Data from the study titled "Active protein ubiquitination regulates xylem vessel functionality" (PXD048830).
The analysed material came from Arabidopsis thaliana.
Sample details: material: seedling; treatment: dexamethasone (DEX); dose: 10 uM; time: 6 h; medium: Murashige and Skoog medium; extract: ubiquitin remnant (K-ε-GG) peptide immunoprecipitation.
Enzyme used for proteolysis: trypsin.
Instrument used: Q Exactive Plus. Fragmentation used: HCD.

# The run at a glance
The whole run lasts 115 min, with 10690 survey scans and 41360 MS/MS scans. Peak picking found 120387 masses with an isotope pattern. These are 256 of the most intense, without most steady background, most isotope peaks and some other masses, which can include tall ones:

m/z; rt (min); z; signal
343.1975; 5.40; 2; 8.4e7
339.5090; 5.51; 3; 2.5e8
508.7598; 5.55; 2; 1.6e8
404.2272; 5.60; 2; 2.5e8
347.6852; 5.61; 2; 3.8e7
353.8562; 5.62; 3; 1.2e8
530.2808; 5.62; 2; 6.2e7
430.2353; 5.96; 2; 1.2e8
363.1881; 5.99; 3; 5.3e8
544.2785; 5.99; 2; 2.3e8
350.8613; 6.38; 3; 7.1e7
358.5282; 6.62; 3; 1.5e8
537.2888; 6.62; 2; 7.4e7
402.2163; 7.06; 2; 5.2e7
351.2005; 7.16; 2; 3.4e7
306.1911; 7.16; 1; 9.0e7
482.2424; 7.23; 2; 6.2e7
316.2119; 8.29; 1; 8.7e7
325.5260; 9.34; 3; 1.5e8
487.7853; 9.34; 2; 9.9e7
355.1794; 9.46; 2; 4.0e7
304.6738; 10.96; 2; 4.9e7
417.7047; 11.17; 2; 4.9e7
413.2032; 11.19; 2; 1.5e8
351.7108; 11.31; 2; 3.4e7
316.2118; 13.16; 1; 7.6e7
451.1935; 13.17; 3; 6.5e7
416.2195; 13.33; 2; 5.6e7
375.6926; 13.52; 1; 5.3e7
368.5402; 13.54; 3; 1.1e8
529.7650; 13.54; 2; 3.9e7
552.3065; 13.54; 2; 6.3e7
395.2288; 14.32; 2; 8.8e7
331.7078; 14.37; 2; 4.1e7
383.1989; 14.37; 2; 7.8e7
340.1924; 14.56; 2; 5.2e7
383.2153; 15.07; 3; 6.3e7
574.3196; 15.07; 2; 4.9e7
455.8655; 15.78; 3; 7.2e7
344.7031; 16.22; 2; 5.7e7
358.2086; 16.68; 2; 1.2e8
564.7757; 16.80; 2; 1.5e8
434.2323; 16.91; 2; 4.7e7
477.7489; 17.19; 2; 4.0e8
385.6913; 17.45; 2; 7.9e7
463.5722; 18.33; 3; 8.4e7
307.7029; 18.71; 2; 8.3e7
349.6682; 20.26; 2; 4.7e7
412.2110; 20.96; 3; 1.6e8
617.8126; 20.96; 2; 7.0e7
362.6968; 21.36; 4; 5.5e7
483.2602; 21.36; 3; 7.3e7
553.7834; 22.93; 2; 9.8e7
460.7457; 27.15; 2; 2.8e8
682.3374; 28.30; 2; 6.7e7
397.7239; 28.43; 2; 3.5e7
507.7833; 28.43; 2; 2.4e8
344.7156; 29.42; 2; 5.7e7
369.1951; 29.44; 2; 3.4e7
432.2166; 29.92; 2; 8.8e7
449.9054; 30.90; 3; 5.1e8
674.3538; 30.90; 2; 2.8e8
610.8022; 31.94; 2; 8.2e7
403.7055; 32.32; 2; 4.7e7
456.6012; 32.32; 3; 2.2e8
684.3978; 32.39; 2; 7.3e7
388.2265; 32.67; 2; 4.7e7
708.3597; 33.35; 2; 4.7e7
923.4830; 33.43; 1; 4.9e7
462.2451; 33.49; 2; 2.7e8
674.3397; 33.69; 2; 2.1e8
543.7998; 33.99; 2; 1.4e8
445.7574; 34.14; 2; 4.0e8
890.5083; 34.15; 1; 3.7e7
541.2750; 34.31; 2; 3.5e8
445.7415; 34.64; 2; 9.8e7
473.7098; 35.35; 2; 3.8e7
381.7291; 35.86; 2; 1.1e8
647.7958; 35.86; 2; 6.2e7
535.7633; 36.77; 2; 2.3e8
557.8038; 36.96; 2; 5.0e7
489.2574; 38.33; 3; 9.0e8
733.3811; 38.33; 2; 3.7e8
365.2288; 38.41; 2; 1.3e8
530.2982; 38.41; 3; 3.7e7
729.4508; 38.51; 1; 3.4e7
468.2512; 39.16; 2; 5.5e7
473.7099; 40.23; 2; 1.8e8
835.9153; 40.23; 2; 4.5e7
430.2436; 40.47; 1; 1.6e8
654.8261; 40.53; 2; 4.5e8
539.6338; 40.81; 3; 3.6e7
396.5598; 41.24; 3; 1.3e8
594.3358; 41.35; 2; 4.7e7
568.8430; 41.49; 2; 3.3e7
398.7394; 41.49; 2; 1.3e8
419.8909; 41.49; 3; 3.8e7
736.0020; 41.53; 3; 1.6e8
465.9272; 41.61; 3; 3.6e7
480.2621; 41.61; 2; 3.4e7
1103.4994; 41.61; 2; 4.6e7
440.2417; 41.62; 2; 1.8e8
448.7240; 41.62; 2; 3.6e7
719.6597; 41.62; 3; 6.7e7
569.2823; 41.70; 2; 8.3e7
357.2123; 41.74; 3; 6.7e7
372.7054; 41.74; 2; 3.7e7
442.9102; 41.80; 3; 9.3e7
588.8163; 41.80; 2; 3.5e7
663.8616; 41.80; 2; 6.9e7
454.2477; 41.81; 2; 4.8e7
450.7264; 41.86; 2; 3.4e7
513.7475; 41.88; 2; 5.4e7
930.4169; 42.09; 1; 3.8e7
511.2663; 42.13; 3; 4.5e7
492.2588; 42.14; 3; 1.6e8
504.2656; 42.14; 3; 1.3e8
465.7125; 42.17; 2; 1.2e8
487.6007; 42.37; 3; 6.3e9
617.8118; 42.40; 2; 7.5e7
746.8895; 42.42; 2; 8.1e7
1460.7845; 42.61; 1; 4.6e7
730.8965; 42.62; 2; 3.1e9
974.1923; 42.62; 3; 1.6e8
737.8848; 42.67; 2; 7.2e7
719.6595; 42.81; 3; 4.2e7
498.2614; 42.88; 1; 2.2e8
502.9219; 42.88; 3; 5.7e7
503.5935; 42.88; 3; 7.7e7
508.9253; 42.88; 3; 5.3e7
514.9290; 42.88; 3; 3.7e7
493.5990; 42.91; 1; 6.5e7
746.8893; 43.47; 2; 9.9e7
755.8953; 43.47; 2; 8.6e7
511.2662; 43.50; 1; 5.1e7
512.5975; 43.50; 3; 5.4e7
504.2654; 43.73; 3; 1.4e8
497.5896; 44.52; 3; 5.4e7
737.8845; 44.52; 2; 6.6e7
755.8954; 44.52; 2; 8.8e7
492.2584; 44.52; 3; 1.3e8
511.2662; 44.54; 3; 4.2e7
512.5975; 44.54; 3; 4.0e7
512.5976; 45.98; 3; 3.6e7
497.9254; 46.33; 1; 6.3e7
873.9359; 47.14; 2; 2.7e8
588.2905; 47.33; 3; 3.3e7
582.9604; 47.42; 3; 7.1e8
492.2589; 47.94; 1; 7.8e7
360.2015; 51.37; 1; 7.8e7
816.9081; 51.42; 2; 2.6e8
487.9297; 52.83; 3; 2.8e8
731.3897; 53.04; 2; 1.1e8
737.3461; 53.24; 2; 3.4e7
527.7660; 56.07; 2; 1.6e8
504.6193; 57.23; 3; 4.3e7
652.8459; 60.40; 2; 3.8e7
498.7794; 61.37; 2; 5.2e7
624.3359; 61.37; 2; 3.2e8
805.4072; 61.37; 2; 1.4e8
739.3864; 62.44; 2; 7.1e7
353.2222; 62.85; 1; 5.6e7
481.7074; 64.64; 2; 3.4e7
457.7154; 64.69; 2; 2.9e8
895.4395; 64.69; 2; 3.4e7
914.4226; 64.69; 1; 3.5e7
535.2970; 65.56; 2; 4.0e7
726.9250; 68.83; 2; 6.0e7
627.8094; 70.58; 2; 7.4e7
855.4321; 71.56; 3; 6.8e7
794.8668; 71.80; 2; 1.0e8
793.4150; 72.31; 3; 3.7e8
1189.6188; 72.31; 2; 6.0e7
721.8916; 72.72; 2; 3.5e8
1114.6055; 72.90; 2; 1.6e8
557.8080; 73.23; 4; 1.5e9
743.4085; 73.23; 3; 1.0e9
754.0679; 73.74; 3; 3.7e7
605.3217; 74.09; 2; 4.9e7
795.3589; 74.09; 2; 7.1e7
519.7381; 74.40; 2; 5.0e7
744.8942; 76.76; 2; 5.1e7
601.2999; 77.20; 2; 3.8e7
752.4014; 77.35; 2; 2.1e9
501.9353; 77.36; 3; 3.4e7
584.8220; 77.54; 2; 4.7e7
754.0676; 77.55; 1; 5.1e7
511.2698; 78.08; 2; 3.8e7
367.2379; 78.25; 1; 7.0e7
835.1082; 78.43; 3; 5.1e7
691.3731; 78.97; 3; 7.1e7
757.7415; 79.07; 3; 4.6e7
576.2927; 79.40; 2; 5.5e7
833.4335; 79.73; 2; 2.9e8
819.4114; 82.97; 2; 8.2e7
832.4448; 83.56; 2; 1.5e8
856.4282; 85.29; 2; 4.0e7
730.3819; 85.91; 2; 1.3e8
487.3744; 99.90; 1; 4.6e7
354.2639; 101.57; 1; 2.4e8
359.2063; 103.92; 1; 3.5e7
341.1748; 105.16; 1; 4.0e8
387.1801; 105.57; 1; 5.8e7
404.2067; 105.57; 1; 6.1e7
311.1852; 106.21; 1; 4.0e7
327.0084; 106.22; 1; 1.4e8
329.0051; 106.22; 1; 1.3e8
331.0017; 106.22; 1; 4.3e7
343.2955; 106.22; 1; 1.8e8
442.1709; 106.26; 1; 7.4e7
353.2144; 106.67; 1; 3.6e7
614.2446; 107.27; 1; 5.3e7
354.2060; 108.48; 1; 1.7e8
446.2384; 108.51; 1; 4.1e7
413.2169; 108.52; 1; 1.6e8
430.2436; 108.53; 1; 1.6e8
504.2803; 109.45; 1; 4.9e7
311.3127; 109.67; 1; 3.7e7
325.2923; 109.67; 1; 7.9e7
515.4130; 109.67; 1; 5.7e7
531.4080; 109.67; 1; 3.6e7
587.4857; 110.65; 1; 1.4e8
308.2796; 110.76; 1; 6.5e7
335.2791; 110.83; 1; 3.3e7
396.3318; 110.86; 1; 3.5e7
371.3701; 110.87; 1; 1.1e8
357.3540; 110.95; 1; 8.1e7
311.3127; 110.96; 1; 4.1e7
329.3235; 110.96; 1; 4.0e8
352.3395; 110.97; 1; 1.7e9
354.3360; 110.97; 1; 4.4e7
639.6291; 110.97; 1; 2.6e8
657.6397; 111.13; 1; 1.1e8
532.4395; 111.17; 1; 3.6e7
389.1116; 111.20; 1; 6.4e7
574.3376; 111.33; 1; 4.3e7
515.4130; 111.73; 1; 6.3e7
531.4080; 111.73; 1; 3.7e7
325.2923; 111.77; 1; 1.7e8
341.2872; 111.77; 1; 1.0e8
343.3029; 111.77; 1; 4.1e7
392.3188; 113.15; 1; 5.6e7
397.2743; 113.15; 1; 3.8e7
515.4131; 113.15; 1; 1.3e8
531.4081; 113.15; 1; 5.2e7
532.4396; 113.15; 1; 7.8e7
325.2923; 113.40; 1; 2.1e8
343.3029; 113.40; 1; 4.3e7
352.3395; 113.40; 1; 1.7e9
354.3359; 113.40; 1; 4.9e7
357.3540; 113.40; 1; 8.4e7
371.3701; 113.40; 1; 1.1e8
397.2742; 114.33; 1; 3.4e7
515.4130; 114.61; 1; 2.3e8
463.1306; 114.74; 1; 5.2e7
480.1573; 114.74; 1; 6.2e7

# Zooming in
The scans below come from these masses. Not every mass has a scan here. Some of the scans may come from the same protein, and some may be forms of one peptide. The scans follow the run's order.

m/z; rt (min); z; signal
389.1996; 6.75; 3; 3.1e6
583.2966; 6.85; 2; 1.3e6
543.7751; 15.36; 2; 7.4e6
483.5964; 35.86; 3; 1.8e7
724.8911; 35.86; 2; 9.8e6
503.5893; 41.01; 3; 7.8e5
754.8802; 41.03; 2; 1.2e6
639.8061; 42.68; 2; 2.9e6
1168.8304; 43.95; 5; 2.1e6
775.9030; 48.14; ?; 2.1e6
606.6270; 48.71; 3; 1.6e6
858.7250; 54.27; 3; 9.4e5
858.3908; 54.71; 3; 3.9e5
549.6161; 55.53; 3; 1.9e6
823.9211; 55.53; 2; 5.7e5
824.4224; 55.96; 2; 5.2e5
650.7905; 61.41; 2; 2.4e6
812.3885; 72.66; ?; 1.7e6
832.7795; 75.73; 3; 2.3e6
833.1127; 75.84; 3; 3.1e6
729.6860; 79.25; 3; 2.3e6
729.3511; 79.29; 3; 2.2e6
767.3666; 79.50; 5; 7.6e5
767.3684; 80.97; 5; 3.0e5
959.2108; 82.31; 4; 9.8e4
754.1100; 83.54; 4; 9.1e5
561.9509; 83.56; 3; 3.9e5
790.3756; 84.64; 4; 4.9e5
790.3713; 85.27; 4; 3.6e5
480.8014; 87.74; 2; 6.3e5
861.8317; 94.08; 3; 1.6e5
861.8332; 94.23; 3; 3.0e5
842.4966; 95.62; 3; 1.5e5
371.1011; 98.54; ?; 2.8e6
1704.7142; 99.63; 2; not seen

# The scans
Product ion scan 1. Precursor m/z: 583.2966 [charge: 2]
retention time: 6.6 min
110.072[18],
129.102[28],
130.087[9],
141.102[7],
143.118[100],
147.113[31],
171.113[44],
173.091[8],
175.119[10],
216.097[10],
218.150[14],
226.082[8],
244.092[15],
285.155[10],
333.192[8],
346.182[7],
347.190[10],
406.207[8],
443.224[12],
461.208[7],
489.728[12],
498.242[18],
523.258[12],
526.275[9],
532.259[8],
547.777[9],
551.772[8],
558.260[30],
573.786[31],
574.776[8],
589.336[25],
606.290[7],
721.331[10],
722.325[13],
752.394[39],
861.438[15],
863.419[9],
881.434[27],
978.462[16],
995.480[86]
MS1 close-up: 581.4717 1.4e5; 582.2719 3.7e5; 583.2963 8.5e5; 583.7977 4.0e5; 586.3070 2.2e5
Rank 1: AVNEYK[GG]EAK
Certainty: 0.99
Matched peaks: 143.118 is a2; 995.480 is y7; 171.113 is b2; 752.394 is y5; 147.113 is y1; 129.102 is y1-H2O; 881.434 is y6; 589.336 is y4; 498.242 is y7 2+; 978.462 is y7-NH3; 244.092 is NE internal; 218.150 is y2; 443.224 is K[GG]EA internal; 489.728 is y7-NH3 2+; 347.190 is y3; 285.155 is b3; 216.097 is NE-CO internal; 547.777 is y8 2+; 130.087 is y1-NH3; 863.419 is y6-H2O; 406.207 is YK[GG] internal; 226.082 is NE-H2O internal; 606.290 is YK[GG]EA internal

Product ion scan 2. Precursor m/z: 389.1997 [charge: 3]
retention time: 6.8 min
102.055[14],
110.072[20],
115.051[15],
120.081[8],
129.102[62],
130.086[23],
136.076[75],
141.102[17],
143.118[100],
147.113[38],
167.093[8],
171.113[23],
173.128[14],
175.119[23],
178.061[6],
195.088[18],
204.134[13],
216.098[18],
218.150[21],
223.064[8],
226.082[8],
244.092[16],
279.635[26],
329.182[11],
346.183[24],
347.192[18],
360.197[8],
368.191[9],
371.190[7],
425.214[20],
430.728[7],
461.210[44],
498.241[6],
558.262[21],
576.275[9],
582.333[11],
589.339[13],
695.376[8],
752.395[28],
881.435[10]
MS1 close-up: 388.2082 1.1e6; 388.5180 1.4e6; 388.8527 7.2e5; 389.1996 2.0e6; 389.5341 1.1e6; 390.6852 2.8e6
The same neutral mass as scan 1, in a different charge state and at about the same time. Shared peaks include that scan's b2, y1, y2, y3, y5, y6 and y7 2+.
Rank 1: AVNEYK[GG]EAK
Certainty: 0.99
Matched peaks: 143.118 is a2; 136.076 is imm Y; 129.102 is y1-H2O; 147.113 is y1; 752.395 is y5; 130.086 is y1-NH3; 171.113 is b2; 218.150 is y2; 216.098 is NE-CO internal; 347.192 is y3; 244.092 is NE internal; 102.055 is imm E; 329.182 is y3-H2O; 881.435 is y6; 226.082 is NE-H2O internal; 498.241 is y7 2+

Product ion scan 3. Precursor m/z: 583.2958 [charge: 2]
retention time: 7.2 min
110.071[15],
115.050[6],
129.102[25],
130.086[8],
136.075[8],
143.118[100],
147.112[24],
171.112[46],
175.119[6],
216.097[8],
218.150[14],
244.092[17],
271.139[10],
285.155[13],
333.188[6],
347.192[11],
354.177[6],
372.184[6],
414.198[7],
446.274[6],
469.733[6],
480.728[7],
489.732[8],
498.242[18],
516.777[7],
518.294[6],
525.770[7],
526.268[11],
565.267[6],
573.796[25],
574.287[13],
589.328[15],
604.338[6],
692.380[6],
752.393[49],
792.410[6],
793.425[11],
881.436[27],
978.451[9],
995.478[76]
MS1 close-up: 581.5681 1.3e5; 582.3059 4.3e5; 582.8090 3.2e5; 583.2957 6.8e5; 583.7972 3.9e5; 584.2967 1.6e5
Same neutral mass as scan 2, in a different charge state and at about the same time. Recurring here: scan 2's b2, y1, y2, y3, y5, y6 and y7 2+.
Rank 1: AVNEYK[GG]EAK
Certainty: 0.99
Matched peaks: 143.118 is a2; 995.478 is y7; 752.393 is y5; 171.112 is b2; 881.436 is y6; 129.102 is y1-H2O; 147.112 is y1; 498.242 is y7 2+; 244.092 is NE internal; 589.328 is y4; 218.150 is y2; 574.287 is precursor-H2O 2+; 285.155 is b3; 347.192 is y3; 978.451 is y7-NH3; 489.732 is y7-NH3 2+; 130.086 is y1-NH3; 216.097 is NE-CO internal; 136.075 is imm Y; 414.198 is b4; 372.184 is K[GG]E internal; 354.177 is K[GG]E-H2O internal

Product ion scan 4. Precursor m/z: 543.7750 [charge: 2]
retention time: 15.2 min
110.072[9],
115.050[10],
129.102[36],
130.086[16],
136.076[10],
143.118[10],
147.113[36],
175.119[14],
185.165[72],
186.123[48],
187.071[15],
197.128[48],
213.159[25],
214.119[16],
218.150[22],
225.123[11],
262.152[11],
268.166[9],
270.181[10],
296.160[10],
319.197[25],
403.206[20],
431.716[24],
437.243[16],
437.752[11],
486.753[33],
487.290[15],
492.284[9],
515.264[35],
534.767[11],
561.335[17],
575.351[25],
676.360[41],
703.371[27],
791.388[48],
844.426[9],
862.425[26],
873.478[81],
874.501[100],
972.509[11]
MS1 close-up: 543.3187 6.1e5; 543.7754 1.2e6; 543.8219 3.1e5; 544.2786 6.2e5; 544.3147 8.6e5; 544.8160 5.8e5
Rank 1: [Gln->pyro-Glu]-QLADDK[GG]TAK
Certainty: 0.99
Matched peaks: 791.388 is y6; 197.128 is a2; 676.360 is y5; 147.113 is y1; 129.102 is y1-H2O; 862.425 is y7; 319.197 is y3; 431.716 is y7 2+; 218.150 is y2; 561.335 is y4; 130.086 is y1-NH3; 225.123 is b2; 534.767 is precursor-H2O 2+; 296.160 is b3; 268.166 is a3

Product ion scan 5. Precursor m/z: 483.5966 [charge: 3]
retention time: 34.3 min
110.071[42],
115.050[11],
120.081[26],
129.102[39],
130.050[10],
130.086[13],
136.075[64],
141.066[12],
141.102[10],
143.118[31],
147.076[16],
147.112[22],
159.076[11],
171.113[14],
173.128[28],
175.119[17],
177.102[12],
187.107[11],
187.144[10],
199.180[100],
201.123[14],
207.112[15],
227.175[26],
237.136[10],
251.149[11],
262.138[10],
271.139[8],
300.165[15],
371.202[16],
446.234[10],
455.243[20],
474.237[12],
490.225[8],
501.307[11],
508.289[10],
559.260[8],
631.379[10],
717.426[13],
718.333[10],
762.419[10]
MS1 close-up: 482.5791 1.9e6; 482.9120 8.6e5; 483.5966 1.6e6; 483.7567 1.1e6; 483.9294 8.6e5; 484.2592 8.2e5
Rank 1: LIYAGK[GG]QLADDK
Certainty: 0.90
Matched peaks: 199.180 is a2; 136.075 is imm Y; 129.102 is y1-H2O; 227.175 is b2; 147.112 is y1; 371.202 is AGK[GG] internal; 130.086 is y1-NH3; 262.138 is y2

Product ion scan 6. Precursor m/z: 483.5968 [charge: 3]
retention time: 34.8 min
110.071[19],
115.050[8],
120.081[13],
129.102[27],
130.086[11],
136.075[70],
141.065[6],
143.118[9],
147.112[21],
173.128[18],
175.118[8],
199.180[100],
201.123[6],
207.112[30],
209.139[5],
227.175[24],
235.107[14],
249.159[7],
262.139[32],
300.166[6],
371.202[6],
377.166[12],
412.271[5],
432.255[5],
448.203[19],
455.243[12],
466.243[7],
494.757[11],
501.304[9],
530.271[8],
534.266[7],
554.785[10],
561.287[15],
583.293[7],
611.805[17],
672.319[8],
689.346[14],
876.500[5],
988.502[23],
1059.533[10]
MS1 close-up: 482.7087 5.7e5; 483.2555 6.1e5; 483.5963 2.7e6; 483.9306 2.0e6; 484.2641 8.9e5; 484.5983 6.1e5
The same precursor as scan 5. Shared peaks include scan 5's b2, y1 and y2.
Rank 1: LIYAGK[GG]QLADDK
Certainty: 0.99
Matched peaks: 199.180 is a2; 136.075 is imm Y; 262.139 is y2; 207.112 is YA-CO internal; 129.102 is y1-H2O; 227.175 is b2; 988.502 is y8; 147.112 is y1; 448.203 is y4; 611.805 is y10 2+; 561.287 is y5; 689.346 is y6; 235.107 is YA internal; 377.166 is y3; 130.086 is y1-NH3; 494.757 is y8 2+; 1059.533 is y9; 530.271 is y9 2+; 672.319 is y6-NH3; 466.243 is y7 2+; 534.266 is YAGK[GG] internal; 300.166 is GK[GG] internal; 371.202 is K[GG]Q internal

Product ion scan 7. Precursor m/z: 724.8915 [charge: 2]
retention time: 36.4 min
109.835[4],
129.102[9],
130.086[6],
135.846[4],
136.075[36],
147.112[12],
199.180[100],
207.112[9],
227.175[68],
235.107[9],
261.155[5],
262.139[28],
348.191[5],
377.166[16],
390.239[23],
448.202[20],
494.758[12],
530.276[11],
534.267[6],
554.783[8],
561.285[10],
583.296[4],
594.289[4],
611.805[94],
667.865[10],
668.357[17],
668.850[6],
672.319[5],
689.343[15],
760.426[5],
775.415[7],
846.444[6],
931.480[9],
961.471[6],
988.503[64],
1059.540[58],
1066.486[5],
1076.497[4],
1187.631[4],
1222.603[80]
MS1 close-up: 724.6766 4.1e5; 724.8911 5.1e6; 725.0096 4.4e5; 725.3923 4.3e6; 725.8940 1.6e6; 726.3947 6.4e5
Same neutral mass as scan 6, in a different charge state, but 2 min later. Shared peaks include scan 6's y4, y5, y6, y8, y8 2+, y9, y9 2+ and y10 2+.
Rank 1: LIYAGK[GG]QLADDK
Certainty: 0.99
Matched peaks: 199.180 is a2; 611.805 is y10 2+; 1222.603 is y10; 227.175 is b2; 988.503 is y8; 1059.540 is y9; 136.075 is imm Y; 262.139 is y2; 390.239 is b3; 448.202 is y4; 377.166 is y3; 689.343 is y6; 147.112 is y1; 494.758 is y8 2+; 530.276 is y9 2+; 561.285 is y5; 235.107 is YA internal; 207.112 is YA-CO internal; 129.102 is y1-H2O; 931.480 is y7; 534.267 is YAGK[GG] internal; 130.086 is y1-NH3; 672.319 is y6-NH3; 760.426 is b6; 348.191 is IYA internal; 1187.631 is b10

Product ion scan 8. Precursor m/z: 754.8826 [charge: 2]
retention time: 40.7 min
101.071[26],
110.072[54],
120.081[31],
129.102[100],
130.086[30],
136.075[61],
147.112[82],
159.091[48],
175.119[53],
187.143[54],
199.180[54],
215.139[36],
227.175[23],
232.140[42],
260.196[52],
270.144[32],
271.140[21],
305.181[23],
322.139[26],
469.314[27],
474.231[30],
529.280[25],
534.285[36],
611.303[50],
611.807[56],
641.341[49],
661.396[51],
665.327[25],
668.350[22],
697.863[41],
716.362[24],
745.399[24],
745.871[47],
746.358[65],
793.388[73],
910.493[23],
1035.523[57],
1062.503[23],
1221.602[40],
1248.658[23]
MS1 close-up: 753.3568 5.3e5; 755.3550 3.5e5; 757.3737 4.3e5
Rank 1: SSIWK[GG]QMSAAGTK
Certainty: 0.99
Matched peaks: 129.102 is y1-H2O; 147.112 is y1; 793.388 is y8; 746.358 is precursor-NH3 2+; 1035.523 is y9; 611.807 is y10 2+ M+1; 611.303 is y10 2+; 159.091 is imm W; 745.871 is precursor-H2O 2+; 1221.602 is y10; 534.285 is y6; 270.144 is b3-H2O; 130.086 is y1-NH3; 474.231 is b4; 101.071 is imm Q; 665.327 is y7; 305.181 is y3; 1062.503 is b8

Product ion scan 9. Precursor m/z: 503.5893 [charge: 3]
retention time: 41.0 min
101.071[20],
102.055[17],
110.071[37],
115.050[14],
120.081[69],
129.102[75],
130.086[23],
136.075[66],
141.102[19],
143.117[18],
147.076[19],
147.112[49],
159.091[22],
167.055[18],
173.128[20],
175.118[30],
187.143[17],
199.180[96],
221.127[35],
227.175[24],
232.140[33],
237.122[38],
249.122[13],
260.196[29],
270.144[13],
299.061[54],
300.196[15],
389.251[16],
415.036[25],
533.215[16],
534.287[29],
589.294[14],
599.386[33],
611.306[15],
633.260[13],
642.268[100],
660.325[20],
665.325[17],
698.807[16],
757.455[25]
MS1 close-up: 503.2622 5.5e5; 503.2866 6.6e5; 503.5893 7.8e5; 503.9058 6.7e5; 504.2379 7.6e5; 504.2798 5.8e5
The same neutral mass as scan 8, at another charge and at about the same time. Shared peaks include that scan's y1, y6, y7 and y10 2+.
Rank 1: SSIWK[GG]QMSAAGTK
Certainty: 0.90
Matched peaks: 129.102 is y1-H2O; 147.112 is y1; 534.287 is y6; 130.086 is y1-NH3; 159.091 is imm W; 101.071 is imm Q; 147.076 is a2; 665.325 is y7; 611.306 is y10 2+; 270.144 is b3-H2O

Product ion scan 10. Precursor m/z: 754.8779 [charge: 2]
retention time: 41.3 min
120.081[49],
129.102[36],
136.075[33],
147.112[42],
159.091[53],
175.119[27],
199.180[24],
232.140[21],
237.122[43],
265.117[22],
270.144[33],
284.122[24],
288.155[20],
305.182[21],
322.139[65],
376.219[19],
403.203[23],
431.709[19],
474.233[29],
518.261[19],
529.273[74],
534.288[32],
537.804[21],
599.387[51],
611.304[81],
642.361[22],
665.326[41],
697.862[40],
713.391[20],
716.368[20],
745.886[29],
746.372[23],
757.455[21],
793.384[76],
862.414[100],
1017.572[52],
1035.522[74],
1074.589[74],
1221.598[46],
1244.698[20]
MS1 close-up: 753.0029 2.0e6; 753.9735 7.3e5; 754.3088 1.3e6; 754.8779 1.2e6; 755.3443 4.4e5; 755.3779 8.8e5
Same neutral mass as scan 9, in a different charge state and at about the same time. Shared peaks include that scan's y1, y6, y7 and y10 2+.
Rank 1: SSIWK[GG]QMSAAGTK
Certainty: 0.99
Matched peaks: 611.304 is y10 2+; 793.384 is y8; 1035.522 is y9; 159.091 is imm W; 1221.598 is y10; 147.112 is y1; 665.326 is y7; 129.102 is y1-H2O; 270.144 is b3-H2O; 534.288 is y6; 474.233 is b4; 746.372 is precursor-NH3 2+; 305.182 is y3; 288.155 is b3; 716.368 is b5; 376.219 is y4; 518.261 is y9 2+

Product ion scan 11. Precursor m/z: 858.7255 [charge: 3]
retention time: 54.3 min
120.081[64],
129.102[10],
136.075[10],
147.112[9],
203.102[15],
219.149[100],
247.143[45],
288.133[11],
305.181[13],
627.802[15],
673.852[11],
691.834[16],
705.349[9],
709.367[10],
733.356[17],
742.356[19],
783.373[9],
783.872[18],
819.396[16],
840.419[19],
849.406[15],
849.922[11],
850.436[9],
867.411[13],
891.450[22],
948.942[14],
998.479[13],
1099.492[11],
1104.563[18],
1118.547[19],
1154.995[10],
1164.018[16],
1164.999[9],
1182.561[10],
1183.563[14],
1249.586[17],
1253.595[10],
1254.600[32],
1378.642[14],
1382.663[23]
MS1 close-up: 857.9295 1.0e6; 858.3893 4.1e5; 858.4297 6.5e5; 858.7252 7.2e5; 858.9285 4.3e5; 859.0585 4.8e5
Rank 1: FVEDGEYGNALEMGK[GG]NSNQAGTK selected as M+1
Certainty: 0.99
Matched peaks: 219.149 is a2; 120.081 is imm F; 247.143 is b2; 1118.547 is y10; 1249.586 is y11; 1164.018 is y21 2+; 819.396 is y8; 948.942 is y17 2+; 1378.642 is y12; 867.411 is y16 2+; 305.181 is y3; 136.075 is imm Y; 1154.995 is b21-NH3 2+; 129.102 is y1-H2O; 147.112 is y1; 705.349 is y7

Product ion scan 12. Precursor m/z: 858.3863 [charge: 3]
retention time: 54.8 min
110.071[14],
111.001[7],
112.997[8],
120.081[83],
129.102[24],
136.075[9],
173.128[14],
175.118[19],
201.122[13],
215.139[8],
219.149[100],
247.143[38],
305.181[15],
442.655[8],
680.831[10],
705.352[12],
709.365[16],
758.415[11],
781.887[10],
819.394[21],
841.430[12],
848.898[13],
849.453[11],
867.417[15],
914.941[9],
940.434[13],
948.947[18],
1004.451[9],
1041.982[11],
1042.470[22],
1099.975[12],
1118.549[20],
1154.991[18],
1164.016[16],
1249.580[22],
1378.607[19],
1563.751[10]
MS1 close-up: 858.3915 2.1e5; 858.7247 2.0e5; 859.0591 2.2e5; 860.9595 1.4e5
Rank 1: FVEDGEYGNALEMGK[GG]NSNQAGTK
Certainty: 0.90
Matched peaks: 219.149 is a2; 120.081 is imm F; 247.143 is b2; 129.102 is y1-H2O; 1249.580 is y11; 819.394 is y8; 1118.549 is y10; 948.947 is y17 2+; 1154.991 is b21-NH3 2+; 1164.016 is y21 2+; 305.181 is y3; 867.417 is y16 2+; 940.434 is y17-NH3 2+; 705.352 is y7; 1041.982 is y19 2+; 781.887 is y14 2+; 136.075 is imm Y; 1004.451 is y18-H2O 2+

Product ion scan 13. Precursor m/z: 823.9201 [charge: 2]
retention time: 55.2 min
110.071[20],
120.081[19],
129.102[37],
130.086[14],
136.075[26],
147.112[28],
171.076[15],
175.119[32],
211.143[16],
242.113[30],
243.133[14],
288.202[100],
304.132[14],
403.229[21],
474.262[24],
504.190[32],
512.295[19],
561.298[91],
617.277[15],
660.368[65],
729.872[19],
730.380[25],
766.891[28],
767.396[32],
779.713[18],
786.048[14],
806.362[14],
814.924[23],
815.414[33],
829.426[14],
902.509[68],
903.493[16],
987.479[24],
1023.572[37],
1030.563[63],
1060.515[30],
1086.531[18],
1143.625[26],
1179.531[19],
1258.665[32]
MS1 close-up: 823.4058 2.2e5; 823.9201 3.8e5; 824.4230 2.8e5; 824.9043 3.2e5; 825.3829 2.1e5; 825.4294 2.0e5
Rank 1: STAEDLQK[GG]VSADLR
Certainty: 0.99
Matched peaks: 288.202 is y2; 561.298 is y5; 902.509 is y7; 660.368 is y6; 1030.563 is y8; 815.414 is precursor-NH3 2+; 504.190 is b5; 175.119 is y1; 1258.665 is y10; 242.113 is b3-H2O; 1143.625 is y9; 730.380 is y12 2+ M+1; 474.262 is y4; 987.479 is b8; 814.924 is precursor-H2O 2+; 403.229 is y3; 729.872 is y12 2+; 1086.531 is b9; 171.076 is b2-H2O; 617.277 is b6

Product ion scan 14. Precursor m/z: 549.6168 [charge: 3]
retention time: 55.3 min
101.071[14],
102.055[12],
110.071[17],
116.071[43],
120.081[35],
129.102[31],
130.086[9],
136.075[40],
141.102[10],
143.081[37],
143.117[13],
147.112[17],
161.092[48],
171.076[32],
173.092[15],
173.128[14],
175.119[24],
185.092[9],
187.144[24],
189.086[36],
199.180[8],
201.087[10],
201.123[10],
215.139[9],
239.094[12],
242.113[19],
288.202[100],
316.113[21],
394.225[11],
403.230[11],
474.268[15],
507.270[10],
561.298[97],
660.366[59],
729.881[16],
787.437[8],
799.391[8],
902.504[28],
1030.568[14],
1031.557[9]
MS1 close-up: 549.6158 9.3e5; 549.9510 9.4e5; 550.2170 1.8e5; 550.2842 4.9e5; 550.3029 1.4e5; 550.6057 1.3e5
Same neutral mass as scan 13, at another charge and at about the same time. Recurring here: that scan's y2, y3, y4, y5, y6, y7, y8 and y12 2+.
Rank 1: STAEDLQK[GG]VSADLR
Certainty: 0.99
Matched peaks: 288.202 is y2; 561.298 is y5; 660.366 is y6; 161.092 is a2; 189.086 is b2; 171.076 is b2-H2O; 902.504 is y7; 175.119 is y1; 316.113 is AED internal; 242.113 is b3-H2O; 729.881 is y12 2+; 173.092 is TA internal; 474.268 is y4; 101.071 is imm Q; 1030.568 is y8; 102.055 is imm E; 403.230 is y3; 201.087 is AE internal; 507.270 is y8-NH3 2+

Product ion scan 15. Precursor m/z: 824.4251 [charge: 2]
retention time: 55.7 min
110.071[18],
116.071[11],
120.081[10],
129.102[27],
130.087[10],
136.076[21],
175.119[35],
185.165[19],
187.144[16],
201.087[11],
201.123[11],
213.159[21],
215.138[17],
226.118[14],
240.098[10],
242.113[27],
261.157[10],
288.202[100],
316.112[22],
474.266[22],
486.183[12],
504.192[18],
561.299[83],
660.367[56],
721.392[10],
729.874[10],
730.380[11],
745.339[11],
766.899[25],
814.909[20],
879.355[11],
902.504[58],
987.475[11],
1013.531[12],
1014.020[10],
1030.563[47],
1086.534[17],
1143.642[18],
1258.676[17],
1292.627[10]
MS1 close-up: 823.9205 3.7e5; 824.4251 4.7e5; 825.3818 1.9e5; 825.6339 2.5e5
Rank 1: STAEDLQK[GG]VSADLR selected as M+1
Certainty: 0.99
Matched peaks: 288.202 is y2; 561.299 is y5; 902.504 is y7; 660.367 is y6; 1030.563 is y8; 175.119 is y1; 242.113 is b3-H2O; 316.112 is AED internal; 474.266 is y4; 814.909 is precursor-H2O 2+; 1143.642 is y9; 504.192 is b5; 1086.534 is b9; 1258.676 is y10; 486.183 is b5-H2O; 1013.531 is y8-NH3; 987.475 is b8; 745.339 is b7; 201.087 is AE internal; 730.380 is y12 2+ M+1; 729.874 is y12 2+

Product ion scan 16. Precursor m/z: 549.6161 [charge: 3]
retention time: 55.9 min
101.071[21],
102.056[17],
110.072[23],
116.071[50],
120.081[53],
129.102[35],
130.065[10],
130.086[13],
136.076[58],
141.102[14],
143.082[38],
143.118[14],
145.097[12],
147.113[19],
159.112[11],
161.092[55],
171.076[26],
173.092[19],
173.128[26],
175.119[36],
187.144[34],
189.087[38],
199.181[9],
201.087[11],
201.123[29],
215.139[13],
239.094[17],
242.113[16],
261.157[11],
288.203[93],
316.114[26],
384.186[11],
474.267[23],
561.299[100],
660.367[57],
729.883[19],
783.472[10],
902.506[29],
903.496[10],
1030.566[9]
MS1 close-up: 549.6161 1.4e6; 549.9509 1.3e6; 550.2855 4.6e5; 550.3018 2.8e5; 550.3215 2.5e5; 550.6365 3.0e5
The same neutral mass as scan 13, in a different charge state. The peaks in common include scan 13's y1, y2, y4, y5, y6, y7, y8 and y12 2+.
Rank 1: STAEDLQK[GG]VSADLR
Certainty: 0.99
Matched peaks: 561.299 is y5; 288.203 is y2; 660.367 is y6; 161.092 is a2; 189.087 is b2; 175.119 is y1; 902.506 is y7; 316.114 is AED internal; 171.076 is b2-H2O; 474.267 is y4; 101.071 is imm Q; 729.883 is y12 2+; 173.092 is TA internal; 102.056 is imm E; 242.113 is b3-H2O; 145.097 is TA-CO internal; 201.087 is AE internal; 1030.566 is y8

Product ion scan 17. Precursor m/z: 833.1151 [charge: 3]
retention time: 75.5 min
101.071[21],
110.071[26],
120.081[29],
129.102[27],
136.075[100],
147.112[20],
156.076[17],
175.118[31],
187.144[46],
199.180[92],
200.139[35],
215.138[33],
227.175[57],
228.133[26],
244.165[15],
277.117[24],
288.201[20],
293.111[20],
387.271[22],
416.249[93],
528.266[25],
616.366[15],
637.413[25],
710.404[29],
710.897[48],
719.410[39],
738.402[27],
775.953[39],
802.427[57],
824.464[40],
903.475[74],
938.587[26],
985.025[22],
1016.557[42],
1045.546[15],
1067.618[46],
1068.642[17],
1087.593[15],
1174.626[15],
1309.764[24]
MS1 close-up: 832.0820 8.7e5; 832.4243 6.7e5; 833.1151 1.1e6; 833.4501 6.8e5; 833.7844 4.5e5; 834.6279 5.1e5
Rank 1: LLEGDPLK[GG]VDQSALTGESLPATK selected as M+1
Certainty: 0.99
Matched peaks: 416.249 is y4; 199.180 is a2; 903.475 is y9; 227.175 is b2; 802.427 is y8; 1016.557 is y10; 710.404 is a7; 738.402 is b7; 129.102 is y1-H2O; 528.266 is b5; 985.025 is y18 2+; 101.071 is imm Q; 147.112 is y1; 616.366 is y6; 1174.626 is y12; 1087.593 is y11

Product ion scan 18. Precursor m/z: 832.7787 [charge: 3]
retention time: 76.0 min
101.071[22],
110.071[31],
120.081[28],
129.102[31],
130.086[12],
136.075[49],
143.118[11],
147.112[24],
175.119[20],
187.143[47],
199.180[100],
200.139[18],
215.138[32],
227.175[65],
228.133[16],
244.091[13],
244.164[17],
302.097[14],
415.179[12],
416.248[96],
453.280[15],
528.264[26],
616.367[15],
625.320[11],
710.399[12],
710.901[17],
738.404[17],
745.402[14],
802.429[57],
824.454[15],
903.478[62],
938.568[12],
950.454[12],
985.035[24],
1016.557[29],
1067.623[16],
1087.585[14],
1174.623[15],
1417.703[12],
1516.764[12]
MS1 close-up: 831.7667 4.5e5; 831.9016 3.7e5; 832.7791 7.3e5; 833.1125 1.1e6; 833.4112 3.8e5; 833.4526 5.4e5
Rank 1: LLEGDPLK[GG]VDQSALTGESLPATK
Certainty: 0.99
Matched peaks: 199.180 is a2; 416.248 is y4; 227.175 is b2; 903.478 is y9; 802.429 is y8; 187.143 is LT-CO internal; 215.138 is LT internal; 129.102 is y1-H2O; 1016.557 is y10; 528.264 is b5; 985.035 is y18 2+; 147.112 is y1; 101.071 is imm Q; 738.404 is b7; 616.367 is y6; 1174.623 is y12; 453.280 is PLK[GG] internal; 1087.585 is y11; 745.402 is y7; 302.097 is EGD internal; 244.091 is DQ internal; 415.179 is LEGD internal; 1417.703 is y14; 1516.764 is y15; 130.086 is y1-NH3; 625.320 is b6

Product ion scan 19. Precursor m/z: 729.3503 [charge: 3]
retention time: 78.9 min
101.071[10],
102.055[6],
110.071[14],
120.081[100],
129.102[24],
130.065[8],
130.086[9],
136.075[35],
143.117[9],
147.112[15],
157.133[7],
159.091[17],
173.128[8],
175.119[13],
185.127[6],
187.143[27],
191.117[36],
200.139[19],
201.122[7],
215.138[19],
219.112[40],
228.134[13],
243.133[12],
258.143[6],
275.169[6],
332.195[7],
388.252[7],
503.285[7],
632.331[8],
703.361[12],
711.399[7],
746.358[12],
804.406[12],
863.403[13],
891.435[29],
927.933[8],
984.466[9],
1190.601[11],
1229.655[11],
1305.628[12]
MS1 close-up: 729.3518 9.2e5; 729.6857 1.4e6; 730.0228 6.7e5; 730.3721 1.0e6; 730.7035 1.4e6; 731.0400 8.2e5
Rank 1: FALESFWDGK[GG]STAEDLQK
Certainty: 0.99
Matched peaks: 120.081 is imm F; 219.112 is b2; 191.117 is a2; 891.435 is y8; 129.102 is y1-H2O; 215.138 is LE-CO internal; 159.091 is imm W; 147.112 is y1; 863.403 is y14 2+; 243.133 is LE internal; 804.406 is y7; 703.361 is y6; 746.358 is y12 2+; 1305.628 is y11; 1190.601 is y10; 101.071 is imm Q; 984.466 is y16 2+; 130.086 is y1-NH3; 927.933 is y15 2+; 632.331 is y5; 388.252 is y3; 503.285 is y4; 332.195 is b3; 157.133 is AL-CO internal; 102.055 is imm E; 258.143 is y2-NH3; 185.127 is AL internal; 275.169 is y2

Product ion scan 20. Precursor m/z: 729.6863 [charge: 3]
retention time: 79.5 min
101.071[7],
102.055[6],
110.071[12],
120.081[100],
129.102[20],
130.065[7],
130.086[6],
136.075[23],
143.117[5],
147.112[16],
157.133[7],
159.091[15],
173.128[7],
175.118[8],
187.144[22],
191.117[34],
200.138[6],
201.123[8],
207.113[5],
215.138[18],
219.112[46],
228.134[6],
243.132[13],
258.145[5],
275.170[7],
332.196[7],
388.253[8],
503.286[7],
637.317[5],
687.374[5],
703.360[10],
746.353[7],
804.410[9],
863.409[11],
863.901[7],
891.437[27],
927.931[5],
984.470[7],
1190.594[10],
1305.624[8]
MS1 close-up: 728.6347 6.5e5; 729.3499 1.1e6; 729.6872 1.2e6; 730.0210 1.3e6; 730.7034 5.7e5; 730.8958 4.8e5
Rank 1: FALESFWDGK[GG]STAEDLQK selected as M+1
Certainty: 0.99
Matched peaks: 120.081 is imm F; 219.112 is b2; 191.117 is a2; 891.437 is y8; 129.102 is y1-H2O; 215.138 is LE-CO internal; 147.112 is y1; 159.091 is imm W; 243.132 is LE internal; 863.409 is y14 2+; 1190.594 is y10; 703.360 is y6; 804.410 is y7; 388.253 is y3; 1305.624 is y11; 101.071 is imm Q; 746.353 is y12 2+; 332.196 is b3; 275.170 is y2; 984.470 is y16 2+; 503.286 is y4; 102.055 is imm E; 130.086 is y1-NH3; 927.931 is y15 2+; 258.145 is y2-NH3

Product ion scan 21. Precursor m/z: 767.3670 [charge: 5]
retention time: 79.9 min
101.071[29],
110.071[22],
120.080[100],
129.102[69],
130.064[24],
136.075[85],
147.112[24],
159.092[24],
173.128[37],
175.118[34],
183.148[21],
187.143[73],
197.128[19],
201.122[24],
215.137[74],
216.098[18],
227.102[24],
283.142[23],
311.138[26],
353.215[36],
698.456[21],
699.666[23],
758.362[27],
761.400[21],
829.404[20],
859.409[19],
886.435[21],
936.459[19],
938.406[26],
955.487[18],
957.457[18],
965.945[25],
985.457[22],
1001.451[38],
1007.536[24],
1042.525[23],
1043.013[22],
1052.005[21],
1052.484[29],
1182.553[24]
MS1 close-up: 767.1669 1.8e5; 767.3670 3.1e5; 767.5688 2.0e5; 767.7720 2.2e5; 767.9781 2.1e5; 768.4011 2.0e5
Rank 1: WFDTNYHYIVPELGPEVNFSYASHK[GG]AVNEYK selected as M+1
Certainty: 0.30
Also possible: WFDTNYHYIVPELGPEVN[Deamidated]FSYASHK[GG]AVNEYK, probability 0.05
Matched peaks for the leading candidate: 120.080 is imm F; 136.075 is imm Y; 129.102 is y1-H2O; 159.092 is imm W; 147.112 is y1; 699.666 is y17 3+; 110.071 is imm H; 886.435 is y14 2+; 829.404 is y13 2+; 859.409 is b14-H2O 2+

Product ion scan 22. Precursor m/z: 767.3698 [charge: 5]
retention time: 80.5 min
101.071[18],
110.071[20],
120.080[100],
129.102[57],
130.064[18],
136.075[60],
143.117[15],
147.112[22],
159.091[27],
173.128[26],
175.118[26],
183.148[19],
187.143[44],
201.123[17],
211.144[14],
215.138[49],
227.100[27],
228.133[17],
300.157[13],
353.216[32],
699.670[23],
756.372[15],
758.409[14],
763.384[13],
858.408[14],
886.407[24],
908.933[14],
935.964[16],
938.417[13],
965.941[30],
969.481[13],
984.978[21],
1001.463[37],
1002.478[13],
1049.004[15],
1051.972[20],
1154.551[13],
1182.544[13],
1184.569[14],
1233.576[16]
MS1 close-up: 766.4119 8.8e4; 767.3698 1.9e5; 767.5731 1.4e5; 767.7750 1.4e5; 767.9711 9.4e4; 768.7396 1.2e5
Rank 1: WFDTNYHYIVPELGPEVNFSYASHK[GG]AVNEYK selected as M+1
Certainty: 0.40
Matched peaks: 120.080 is imm F; 136.075 is imm Y; 129.102 is y1-H2O; 159.091 is imm W; 886.407 is y14 2+; 699.670 is y17 3+; 147.112 is y1; 110.071 is imm H; 935.964 is y15 2+; 756.372 is y19 3+; 1049.004 is y17 2+; 1002.478 is y25 3+

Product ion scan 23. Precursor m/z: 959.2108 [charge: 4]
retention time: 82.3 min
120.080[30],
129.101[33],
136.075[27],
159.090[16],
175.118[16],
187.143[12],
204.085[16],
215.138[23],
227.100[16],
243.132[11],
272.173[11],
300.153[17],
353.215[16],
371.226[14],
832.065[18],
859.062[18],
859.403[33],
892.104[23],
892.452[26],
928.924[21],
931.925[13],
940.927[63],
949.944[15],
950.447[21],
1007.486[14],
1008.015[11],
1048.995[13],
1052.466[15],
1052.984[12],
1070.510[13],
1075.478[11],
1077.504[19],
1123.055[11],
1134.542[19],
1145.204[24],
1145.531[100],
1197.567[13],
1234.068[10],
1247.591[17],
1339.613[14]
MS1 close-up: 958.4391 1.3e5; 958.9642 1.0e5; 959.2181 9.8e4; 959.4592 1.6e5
Rank 1: WFDTNYHYIVPELGPEVNFSYASHK[GG]AVNEYK selected as M+2
Certainty: 0.35
Also possible: WFDTNYHYIVPELGPEVNFSYASHKAVNEYK[GG] selected as M+2, probability 0.20
Matched peaks for the leading candidate: 859.403 is b14-H2O 2+; 129.101 is y1-H2O; 120.080 is imm F; 136.075 is imm Y; 1077.504 is y18 2+; 159.090 is imm W; 1339.613 is b10; 1048.995 is y17 2+

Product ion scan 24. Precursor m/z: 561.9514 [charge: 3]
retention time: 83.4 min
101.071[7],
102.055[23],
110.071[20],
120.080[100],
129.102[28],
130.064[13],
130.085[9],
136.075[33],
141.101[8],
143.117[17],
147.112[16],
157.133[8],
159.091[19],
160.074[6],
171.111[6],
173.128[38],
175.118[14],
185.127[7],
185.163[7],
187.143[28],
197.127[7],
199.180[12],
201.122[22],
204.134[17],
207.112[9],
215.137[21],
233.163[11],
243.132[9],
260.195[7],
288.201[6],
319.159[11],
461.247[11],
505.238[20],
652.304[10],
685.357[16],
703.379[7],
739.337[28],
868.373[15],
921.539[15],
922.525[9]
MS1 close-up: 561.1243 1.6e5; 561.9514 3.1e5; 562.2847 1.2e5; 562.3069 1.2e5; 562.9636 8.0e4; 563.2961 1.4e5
Rank 1: ELK[GG]FALESFWDGK
Certainty: 0.99
Matched peaks: 120.080 is imm F; 129.102 is y1-H2O; 739.337 is y6; 102.055 is a1; 215.137 is a2; 505.238 is y4; 159.091 is imm W; 204.134 is y2; 147.112 is y1; 685.357 is b5-H2O; 868.373 is y7; 461.247 is K[GG]FA internal; 319.159 is y3; 652.304 is y5; 243.132 is b2; 130.085 is y1-NH3; 157.133 is AL-CO internal; 185.127 is AL internal; 703.379 is b5

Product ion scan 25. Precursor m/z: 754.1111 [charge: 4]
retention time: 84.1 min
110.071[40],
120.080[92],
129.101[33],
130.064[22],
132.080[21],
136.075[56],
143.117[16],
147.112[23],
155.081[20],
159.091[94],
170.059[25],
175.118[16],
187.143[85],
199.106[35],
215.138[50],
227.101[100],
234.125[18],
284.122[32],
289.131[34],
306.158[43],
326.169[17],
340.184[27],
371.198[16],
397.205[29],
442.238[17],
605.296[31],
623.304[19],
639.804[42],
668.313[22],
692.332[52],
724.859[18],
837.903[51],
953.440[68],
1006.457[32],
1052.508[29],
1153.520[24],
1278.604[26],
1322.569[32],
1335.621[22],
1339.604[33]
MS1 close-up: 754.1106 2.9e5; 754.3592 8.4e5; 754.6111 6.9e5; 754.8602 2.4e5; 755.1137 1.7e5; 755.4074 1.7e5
Rank 1: WFDTNYHYIVPELGPEVNFSYASHK
Certainty: 0.90
Matched peaks: 227.101 is PE internal; 159.091 is imm W; 120.080 is imm F; 953.440 is y8; 136.075 is imm Y; 692.332 is y6; 837.903 is y15 2+; 306.158 is a2; 639.804 is y11 2+; 110.071 is imm H; 199.106 is PE-CO internal; 1339.604 is b10; 129.101 is y1-H2O; 1322.569 is b10-NH3; 284.122 is GPE internal; 605.296 is y5; 397.205 is PELG internal; 1052.508 is y9; 340.184 is PEL internal; 1278.604 is y11; 147.112 is y1; 668.313 is y12 2+; 1335.621 is y12; 155.081 is GP internal; 724.859 is y13 2+; 326.169 is VPE internal; 442.238 is y4; 371.198 is y3

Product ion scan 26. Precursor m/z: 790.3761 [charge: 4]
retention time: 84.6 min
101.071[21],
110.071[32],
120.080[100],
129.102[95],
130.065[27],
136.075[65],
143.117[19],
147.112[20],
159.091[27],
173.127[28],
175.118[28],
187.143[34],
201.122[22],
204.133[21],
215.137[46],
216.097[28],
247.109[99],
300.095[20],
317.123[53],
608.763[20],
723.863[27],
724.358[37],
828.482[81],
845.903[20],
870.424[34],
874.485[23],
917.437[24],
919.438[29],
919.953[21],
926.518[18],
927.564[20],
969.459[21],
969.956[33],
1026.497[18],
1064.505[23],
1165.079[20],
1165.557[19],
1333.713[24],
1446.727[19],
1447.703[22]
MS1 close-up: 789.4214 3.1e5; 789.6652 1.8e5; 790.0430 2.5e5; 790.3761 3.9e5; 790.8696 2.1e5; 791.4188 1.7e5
Rank 1: GVDDVSQEFDDLVAASK[GG]ESQSIEHPWR
Certainty: 0.60
Matched peaks: 120.080 is imm F; 129.102 is a2; 724.358 is y5; 870.424 is y14 2+; 110.071 is imm H; 175.118 is y1; 159.091 is imm W; 919.953 is y15 2+; 101.071 is imm Q; 1165.079 is y19 2+

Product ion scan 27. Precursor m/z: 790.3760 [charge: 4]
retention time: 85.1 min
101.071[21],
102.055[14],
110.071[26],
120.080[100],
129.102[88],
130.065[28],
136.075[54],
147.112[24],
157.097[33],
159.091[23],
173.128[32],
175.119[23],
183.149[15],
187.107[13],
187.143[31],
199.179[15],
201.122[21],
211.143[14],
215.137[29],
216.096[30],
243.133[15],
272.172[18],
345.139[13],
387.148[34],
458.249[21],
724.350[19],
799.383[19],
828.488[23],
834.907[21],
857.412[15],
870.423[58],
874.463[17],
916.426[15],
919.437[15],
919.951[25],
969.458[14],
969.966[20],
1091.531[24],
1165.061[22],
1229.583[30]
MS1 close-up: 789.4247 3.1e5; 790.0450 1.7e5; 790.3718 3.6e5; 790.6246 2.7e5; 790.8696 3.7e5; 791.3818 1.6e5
Rank 1: GVDDVSQEFDDLVAASK[GG]ESQSIEHPWR
Certainty: 0.90
Matched peaks: 120.080 is imm F; 129.102 is a2; 870.423 is y14 2+; 387.148 is b4; 157.097 is b2; 173.128 is SI-CO internal; 1229.583 is y20 2+; 216.096 is SQ internal; 215.137 is IE-CO internal; 110.071 is imm H; 919.951 is y15 2+; 1091.531 is y18 2+; 175.119 is y1; 159.091 is imm W; 1165.061 is y19 2+; 201.122 is SI internal; 834.907 is y13 2+; 101.071 is imm Q; 458.249 is y3; 799.383 is y12 2+; 724.350 is y5; 243.133 is IE internal; 102.055 is imm E; 345.139 is SQE internal; 187.107 is VS internal

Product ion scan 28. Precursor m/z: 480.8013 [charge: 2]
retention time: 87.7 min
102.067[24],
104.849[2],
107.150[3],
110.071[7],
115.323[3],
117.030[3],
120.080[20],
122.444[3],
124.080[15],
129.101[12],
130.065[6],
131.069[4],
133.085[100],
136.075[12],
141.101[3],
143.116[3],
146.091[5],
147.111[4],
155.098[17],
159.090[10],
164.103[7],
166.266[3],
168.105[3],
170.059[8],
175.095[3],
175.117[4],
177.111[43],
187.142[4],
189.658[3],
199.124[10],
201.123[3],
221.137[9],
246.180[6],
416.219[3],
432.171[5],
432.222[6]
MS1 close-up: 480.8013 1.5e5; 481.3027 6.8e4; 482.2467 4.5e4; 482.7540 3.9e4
Rank 1: none found

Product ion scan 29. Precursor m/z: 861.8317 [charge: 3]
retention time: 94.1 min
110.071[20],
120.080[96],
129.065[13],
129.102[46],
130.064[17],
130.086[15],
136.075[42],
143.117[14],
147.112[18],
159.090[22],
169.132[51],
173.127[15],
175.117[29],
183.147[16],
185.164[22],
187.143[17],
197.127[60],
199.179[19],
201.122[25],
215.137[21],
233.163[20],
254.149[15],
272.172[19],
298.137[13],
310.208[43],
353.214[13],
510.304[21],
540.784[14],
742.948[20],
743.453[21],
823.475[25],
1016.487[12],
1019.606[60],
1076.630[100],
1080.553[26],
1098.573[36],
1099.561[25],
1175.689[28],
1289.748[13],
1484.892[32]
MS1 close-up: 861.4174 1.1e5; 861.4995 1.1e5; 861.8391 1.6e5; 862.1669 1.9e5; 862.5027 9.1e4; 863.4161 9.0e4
Rank 1: EAK[GG]ALGVDTVPVLVGPVSYLLLSK selected as M+1
Certainty: 0.60
Matched peaks: 1076.630 is y10; 1019.606 is y9; 129.102 is y1-H2O; 310.208 is PVL internal; 136.075 is imm Y; 1098.573 is b10; 1484.892 is y14; 1175.689 is y11; 1080.553 is b10-H2O; 823.475 is y7; 743.453 is y14 2+ M+1; 510.304 is y9 2+; 742.948 is y14 2+; 147.112 is y1; 130.086 is y1-NH3; 254.149 is VGP internal; 540.784 is b10-H2O 2+; 353.214 is VGPV internal

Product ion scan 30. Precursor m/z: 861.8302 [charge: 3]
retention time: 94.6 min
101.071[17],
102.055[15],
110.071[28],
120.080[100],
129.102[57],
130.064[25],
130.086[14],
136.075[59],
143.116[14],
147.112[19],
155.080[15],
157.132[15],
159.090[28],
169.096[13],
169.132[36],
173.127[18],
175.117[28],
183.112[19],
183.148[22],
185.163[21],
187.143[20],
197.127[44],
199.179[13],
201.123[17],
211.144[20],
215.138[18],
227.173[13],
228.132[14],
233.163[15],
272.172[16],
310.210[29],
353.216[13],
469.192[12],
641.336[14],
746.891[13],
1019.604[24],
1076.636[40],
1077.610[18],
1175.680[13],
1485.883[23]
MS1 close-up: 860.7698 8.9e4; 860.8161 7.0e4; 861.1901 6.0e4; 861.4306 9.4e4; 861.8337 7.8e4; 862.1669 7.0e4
Rank 1: EAK[GG]ALGVDTVPVLVGPVSYLLLSK selected as M+1
Certainty: 0.45
Matched peaks: 136.075 is imm Y; 129.102 is y1-H2O; 1076.636 is y10; 1019.604 is y9; 147.112 is y1; 102.055 is a1; 130.086 is y1-NH3; 1175.680 is y11

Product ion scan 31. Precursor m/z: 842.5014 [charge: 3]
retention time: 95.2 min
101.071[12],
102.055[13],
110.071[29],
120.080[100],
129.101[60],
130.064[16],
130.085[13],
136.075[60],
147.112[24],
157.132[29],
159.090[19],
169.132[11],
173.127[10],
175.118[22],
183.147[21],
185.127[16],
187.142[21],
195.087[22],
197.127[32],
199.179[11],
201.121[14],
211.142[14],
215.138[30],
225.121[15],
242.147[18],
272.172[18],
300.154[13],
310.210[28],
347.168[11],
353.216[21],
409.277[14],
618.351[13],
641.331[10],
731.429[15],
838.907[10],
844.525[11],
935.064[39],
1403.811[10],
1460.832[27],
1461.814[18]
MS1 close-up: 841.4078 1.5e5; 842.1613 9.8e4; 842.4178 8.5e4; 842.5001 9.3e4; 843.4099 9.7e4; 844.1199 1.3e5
Rank 1: ALGVDTVPVLVGPVSYLLLSK[GG]AAK selected as M+1
Certainty: 0.85
Matched peaks: 129.101 is y1-H2O; 136.075 is imm Y; 935.064 is y17 2+; 157.132 is a2; 310.210 is PVL internal; 1460.832 is y13; 147.112 is y1; 353.216 is VGPV internal; 242.147 is b3; 185.127 is b2; 731.429 is y6; 409.277 is VPVL internal; 201.121 is y2-NH3; 130.085 is y1-NH3; 618.351 is y5; 844.525 is y7; 1403.811 is y12

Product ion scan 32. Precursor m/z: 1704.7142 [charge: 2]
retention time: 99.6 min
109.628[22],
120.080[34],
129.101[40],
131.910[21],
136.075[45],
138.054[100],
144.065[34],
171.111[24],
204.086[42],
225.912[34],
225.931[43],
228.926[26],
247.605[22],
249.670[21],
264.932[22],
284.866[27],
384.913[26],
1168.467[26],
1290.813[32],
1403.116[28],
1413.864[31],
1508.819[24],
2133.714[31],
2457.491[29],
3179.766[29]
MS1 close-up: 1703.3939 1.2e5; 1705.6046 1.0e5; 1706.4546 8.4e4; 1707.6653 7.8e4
Rank 1: none found

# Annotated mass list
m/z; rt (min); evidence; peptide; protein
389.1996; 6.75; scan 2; AVNEYK[GG]EAK; MS1 (or a close relative)
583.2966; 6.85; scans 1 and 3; AVNEYK[GG]EAK; MS1 (or a close relative)
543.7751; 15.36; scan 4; [Gln->pyro-Glu]-QLADDK[GG]TAK; RUB2 (or a close relative)
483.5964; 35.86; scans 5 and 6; LIYAGK[GG]QLADDK; RUB2 (or a close relative)
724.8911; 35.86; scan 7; LIYAGK[GG]QLADDK; RUB2 (or a close relative)
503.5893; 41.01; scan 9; SSIWK[GG]QMSAAGTK; MS1
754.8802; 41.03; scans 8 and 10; SSIWK[GG]QMSAAGTK; MS1
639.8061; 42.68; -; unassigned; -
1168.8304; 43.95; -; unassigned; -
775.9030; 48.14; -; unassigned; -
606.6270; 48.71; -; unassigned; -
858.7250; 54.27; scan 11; FVEDGEYGNALEMGK[GG]NSNQAGTK selected as M+1; STP1
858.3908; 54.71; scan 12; FVEDGEYGNALEMGK[GG]NSNQAGTK; STP1
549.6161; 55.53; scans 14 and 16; STAEDLQK[GG]VSADLR; MS1
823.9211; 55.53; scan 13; STAEDLQK[GG]VSADLR; MS1
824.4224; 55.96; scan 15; STAEDLQK[GG]VSADLR selected as M+1; MS1
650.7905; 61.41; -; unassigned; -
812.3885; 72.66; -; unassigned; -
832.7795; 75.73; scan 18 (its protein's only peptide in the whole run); LLEGDPLK[GG]VDQSALTGESLPATK; AHA3 (rests on one peptide)
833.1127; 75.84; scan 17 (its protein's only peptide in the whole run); LLEGDPLK[GG]VDQSALTGESLPATK selected as M+1; AHA3 (rests on one peptide)
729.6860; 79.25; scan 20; FALESFWDGK[GG]STAEDLQK selected as M+1; MS1
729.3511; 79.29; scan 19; FALESFWDGK[GG]STAEDLQK; MS1
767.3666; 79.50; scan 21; WFDTNYHYIVPELGPEVNFSYASHK[GG]AVNEYK selected as M+1 (only a guess); MS1, if the peptide is right
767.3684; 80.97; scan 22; WFDTNYHYIVPELGPEVNFSYASHK[GG]AVNEYK selected as M+1 (only a guess); MS1, if the peptide is right
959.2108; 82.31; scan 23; WFDTNYHYIVPELGPEVNFSYASHK[GG]AVNEYK selected as M+2 (only a guess); MS1, if the peptide is right
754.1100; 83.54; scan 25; WFDTNYHYIVPELGPEVNFSYASHK; MS1
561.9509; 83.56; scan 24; ELK[GG]FALESFWDGK; MS1 (or a close relative)
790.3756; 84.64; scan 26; GVDDVSQEFDDLVAASK[GG]ESQSIEHPWR (uncertain); STP1, if the peptide is right
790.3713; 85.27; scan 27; GVDDVSQEFDDLVAASK[GG]ESQSIEHPWR; STP1
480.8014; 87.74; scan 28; unassigned; -
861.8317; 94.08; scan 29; EAK[GG]ALGVDTVPVLVGPVSYLLLSK selected as M+1 (uncertain); MS1, if the peptide is right
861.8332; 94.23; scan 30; EAK[GG]ALGVDTVPVLVGPVSYLLLSK selected as M+1 (only a guess); MS1, if the peptide is right
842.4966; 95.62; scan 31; ALGVDTVPVLVGPVSYLLLSK[GG]AAK selected as M+1; MS1
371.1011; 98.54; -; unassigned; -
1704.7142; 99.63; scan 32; unassigned; -

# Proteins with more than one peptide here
- Scans 1, 2, 3, 8, 9, 10, 13, 14, 15, 16, 19, 20, 24, 25 and 31: 7 peptides of 5-methyltetrahydropteroyltriglutamate--homocysteine methyltransferase 1 (MS1, O50008). These scans cover residues 16-55 and 112-169 of its 765 residues. 2 of the peptides could also come from a close relative. Scans 21, 22, 23, 29 and 30 may belong here too.
- Scans 4, 5, 6 and 7: 2 peptides of Ubiquitin-NEDD8-like protein RUB2 (RUB2, Q8RUC6). These scans cover residues 119-133 of its 154 residues. Each could also come from a close relative.
- Scans 11, 12 and 27: 2 peptides of Sugar transport protein 1 (STP1, P23586). These scans cover residues 247-273 and 498-520 of its 522 residues. Scan 26 may belong here too.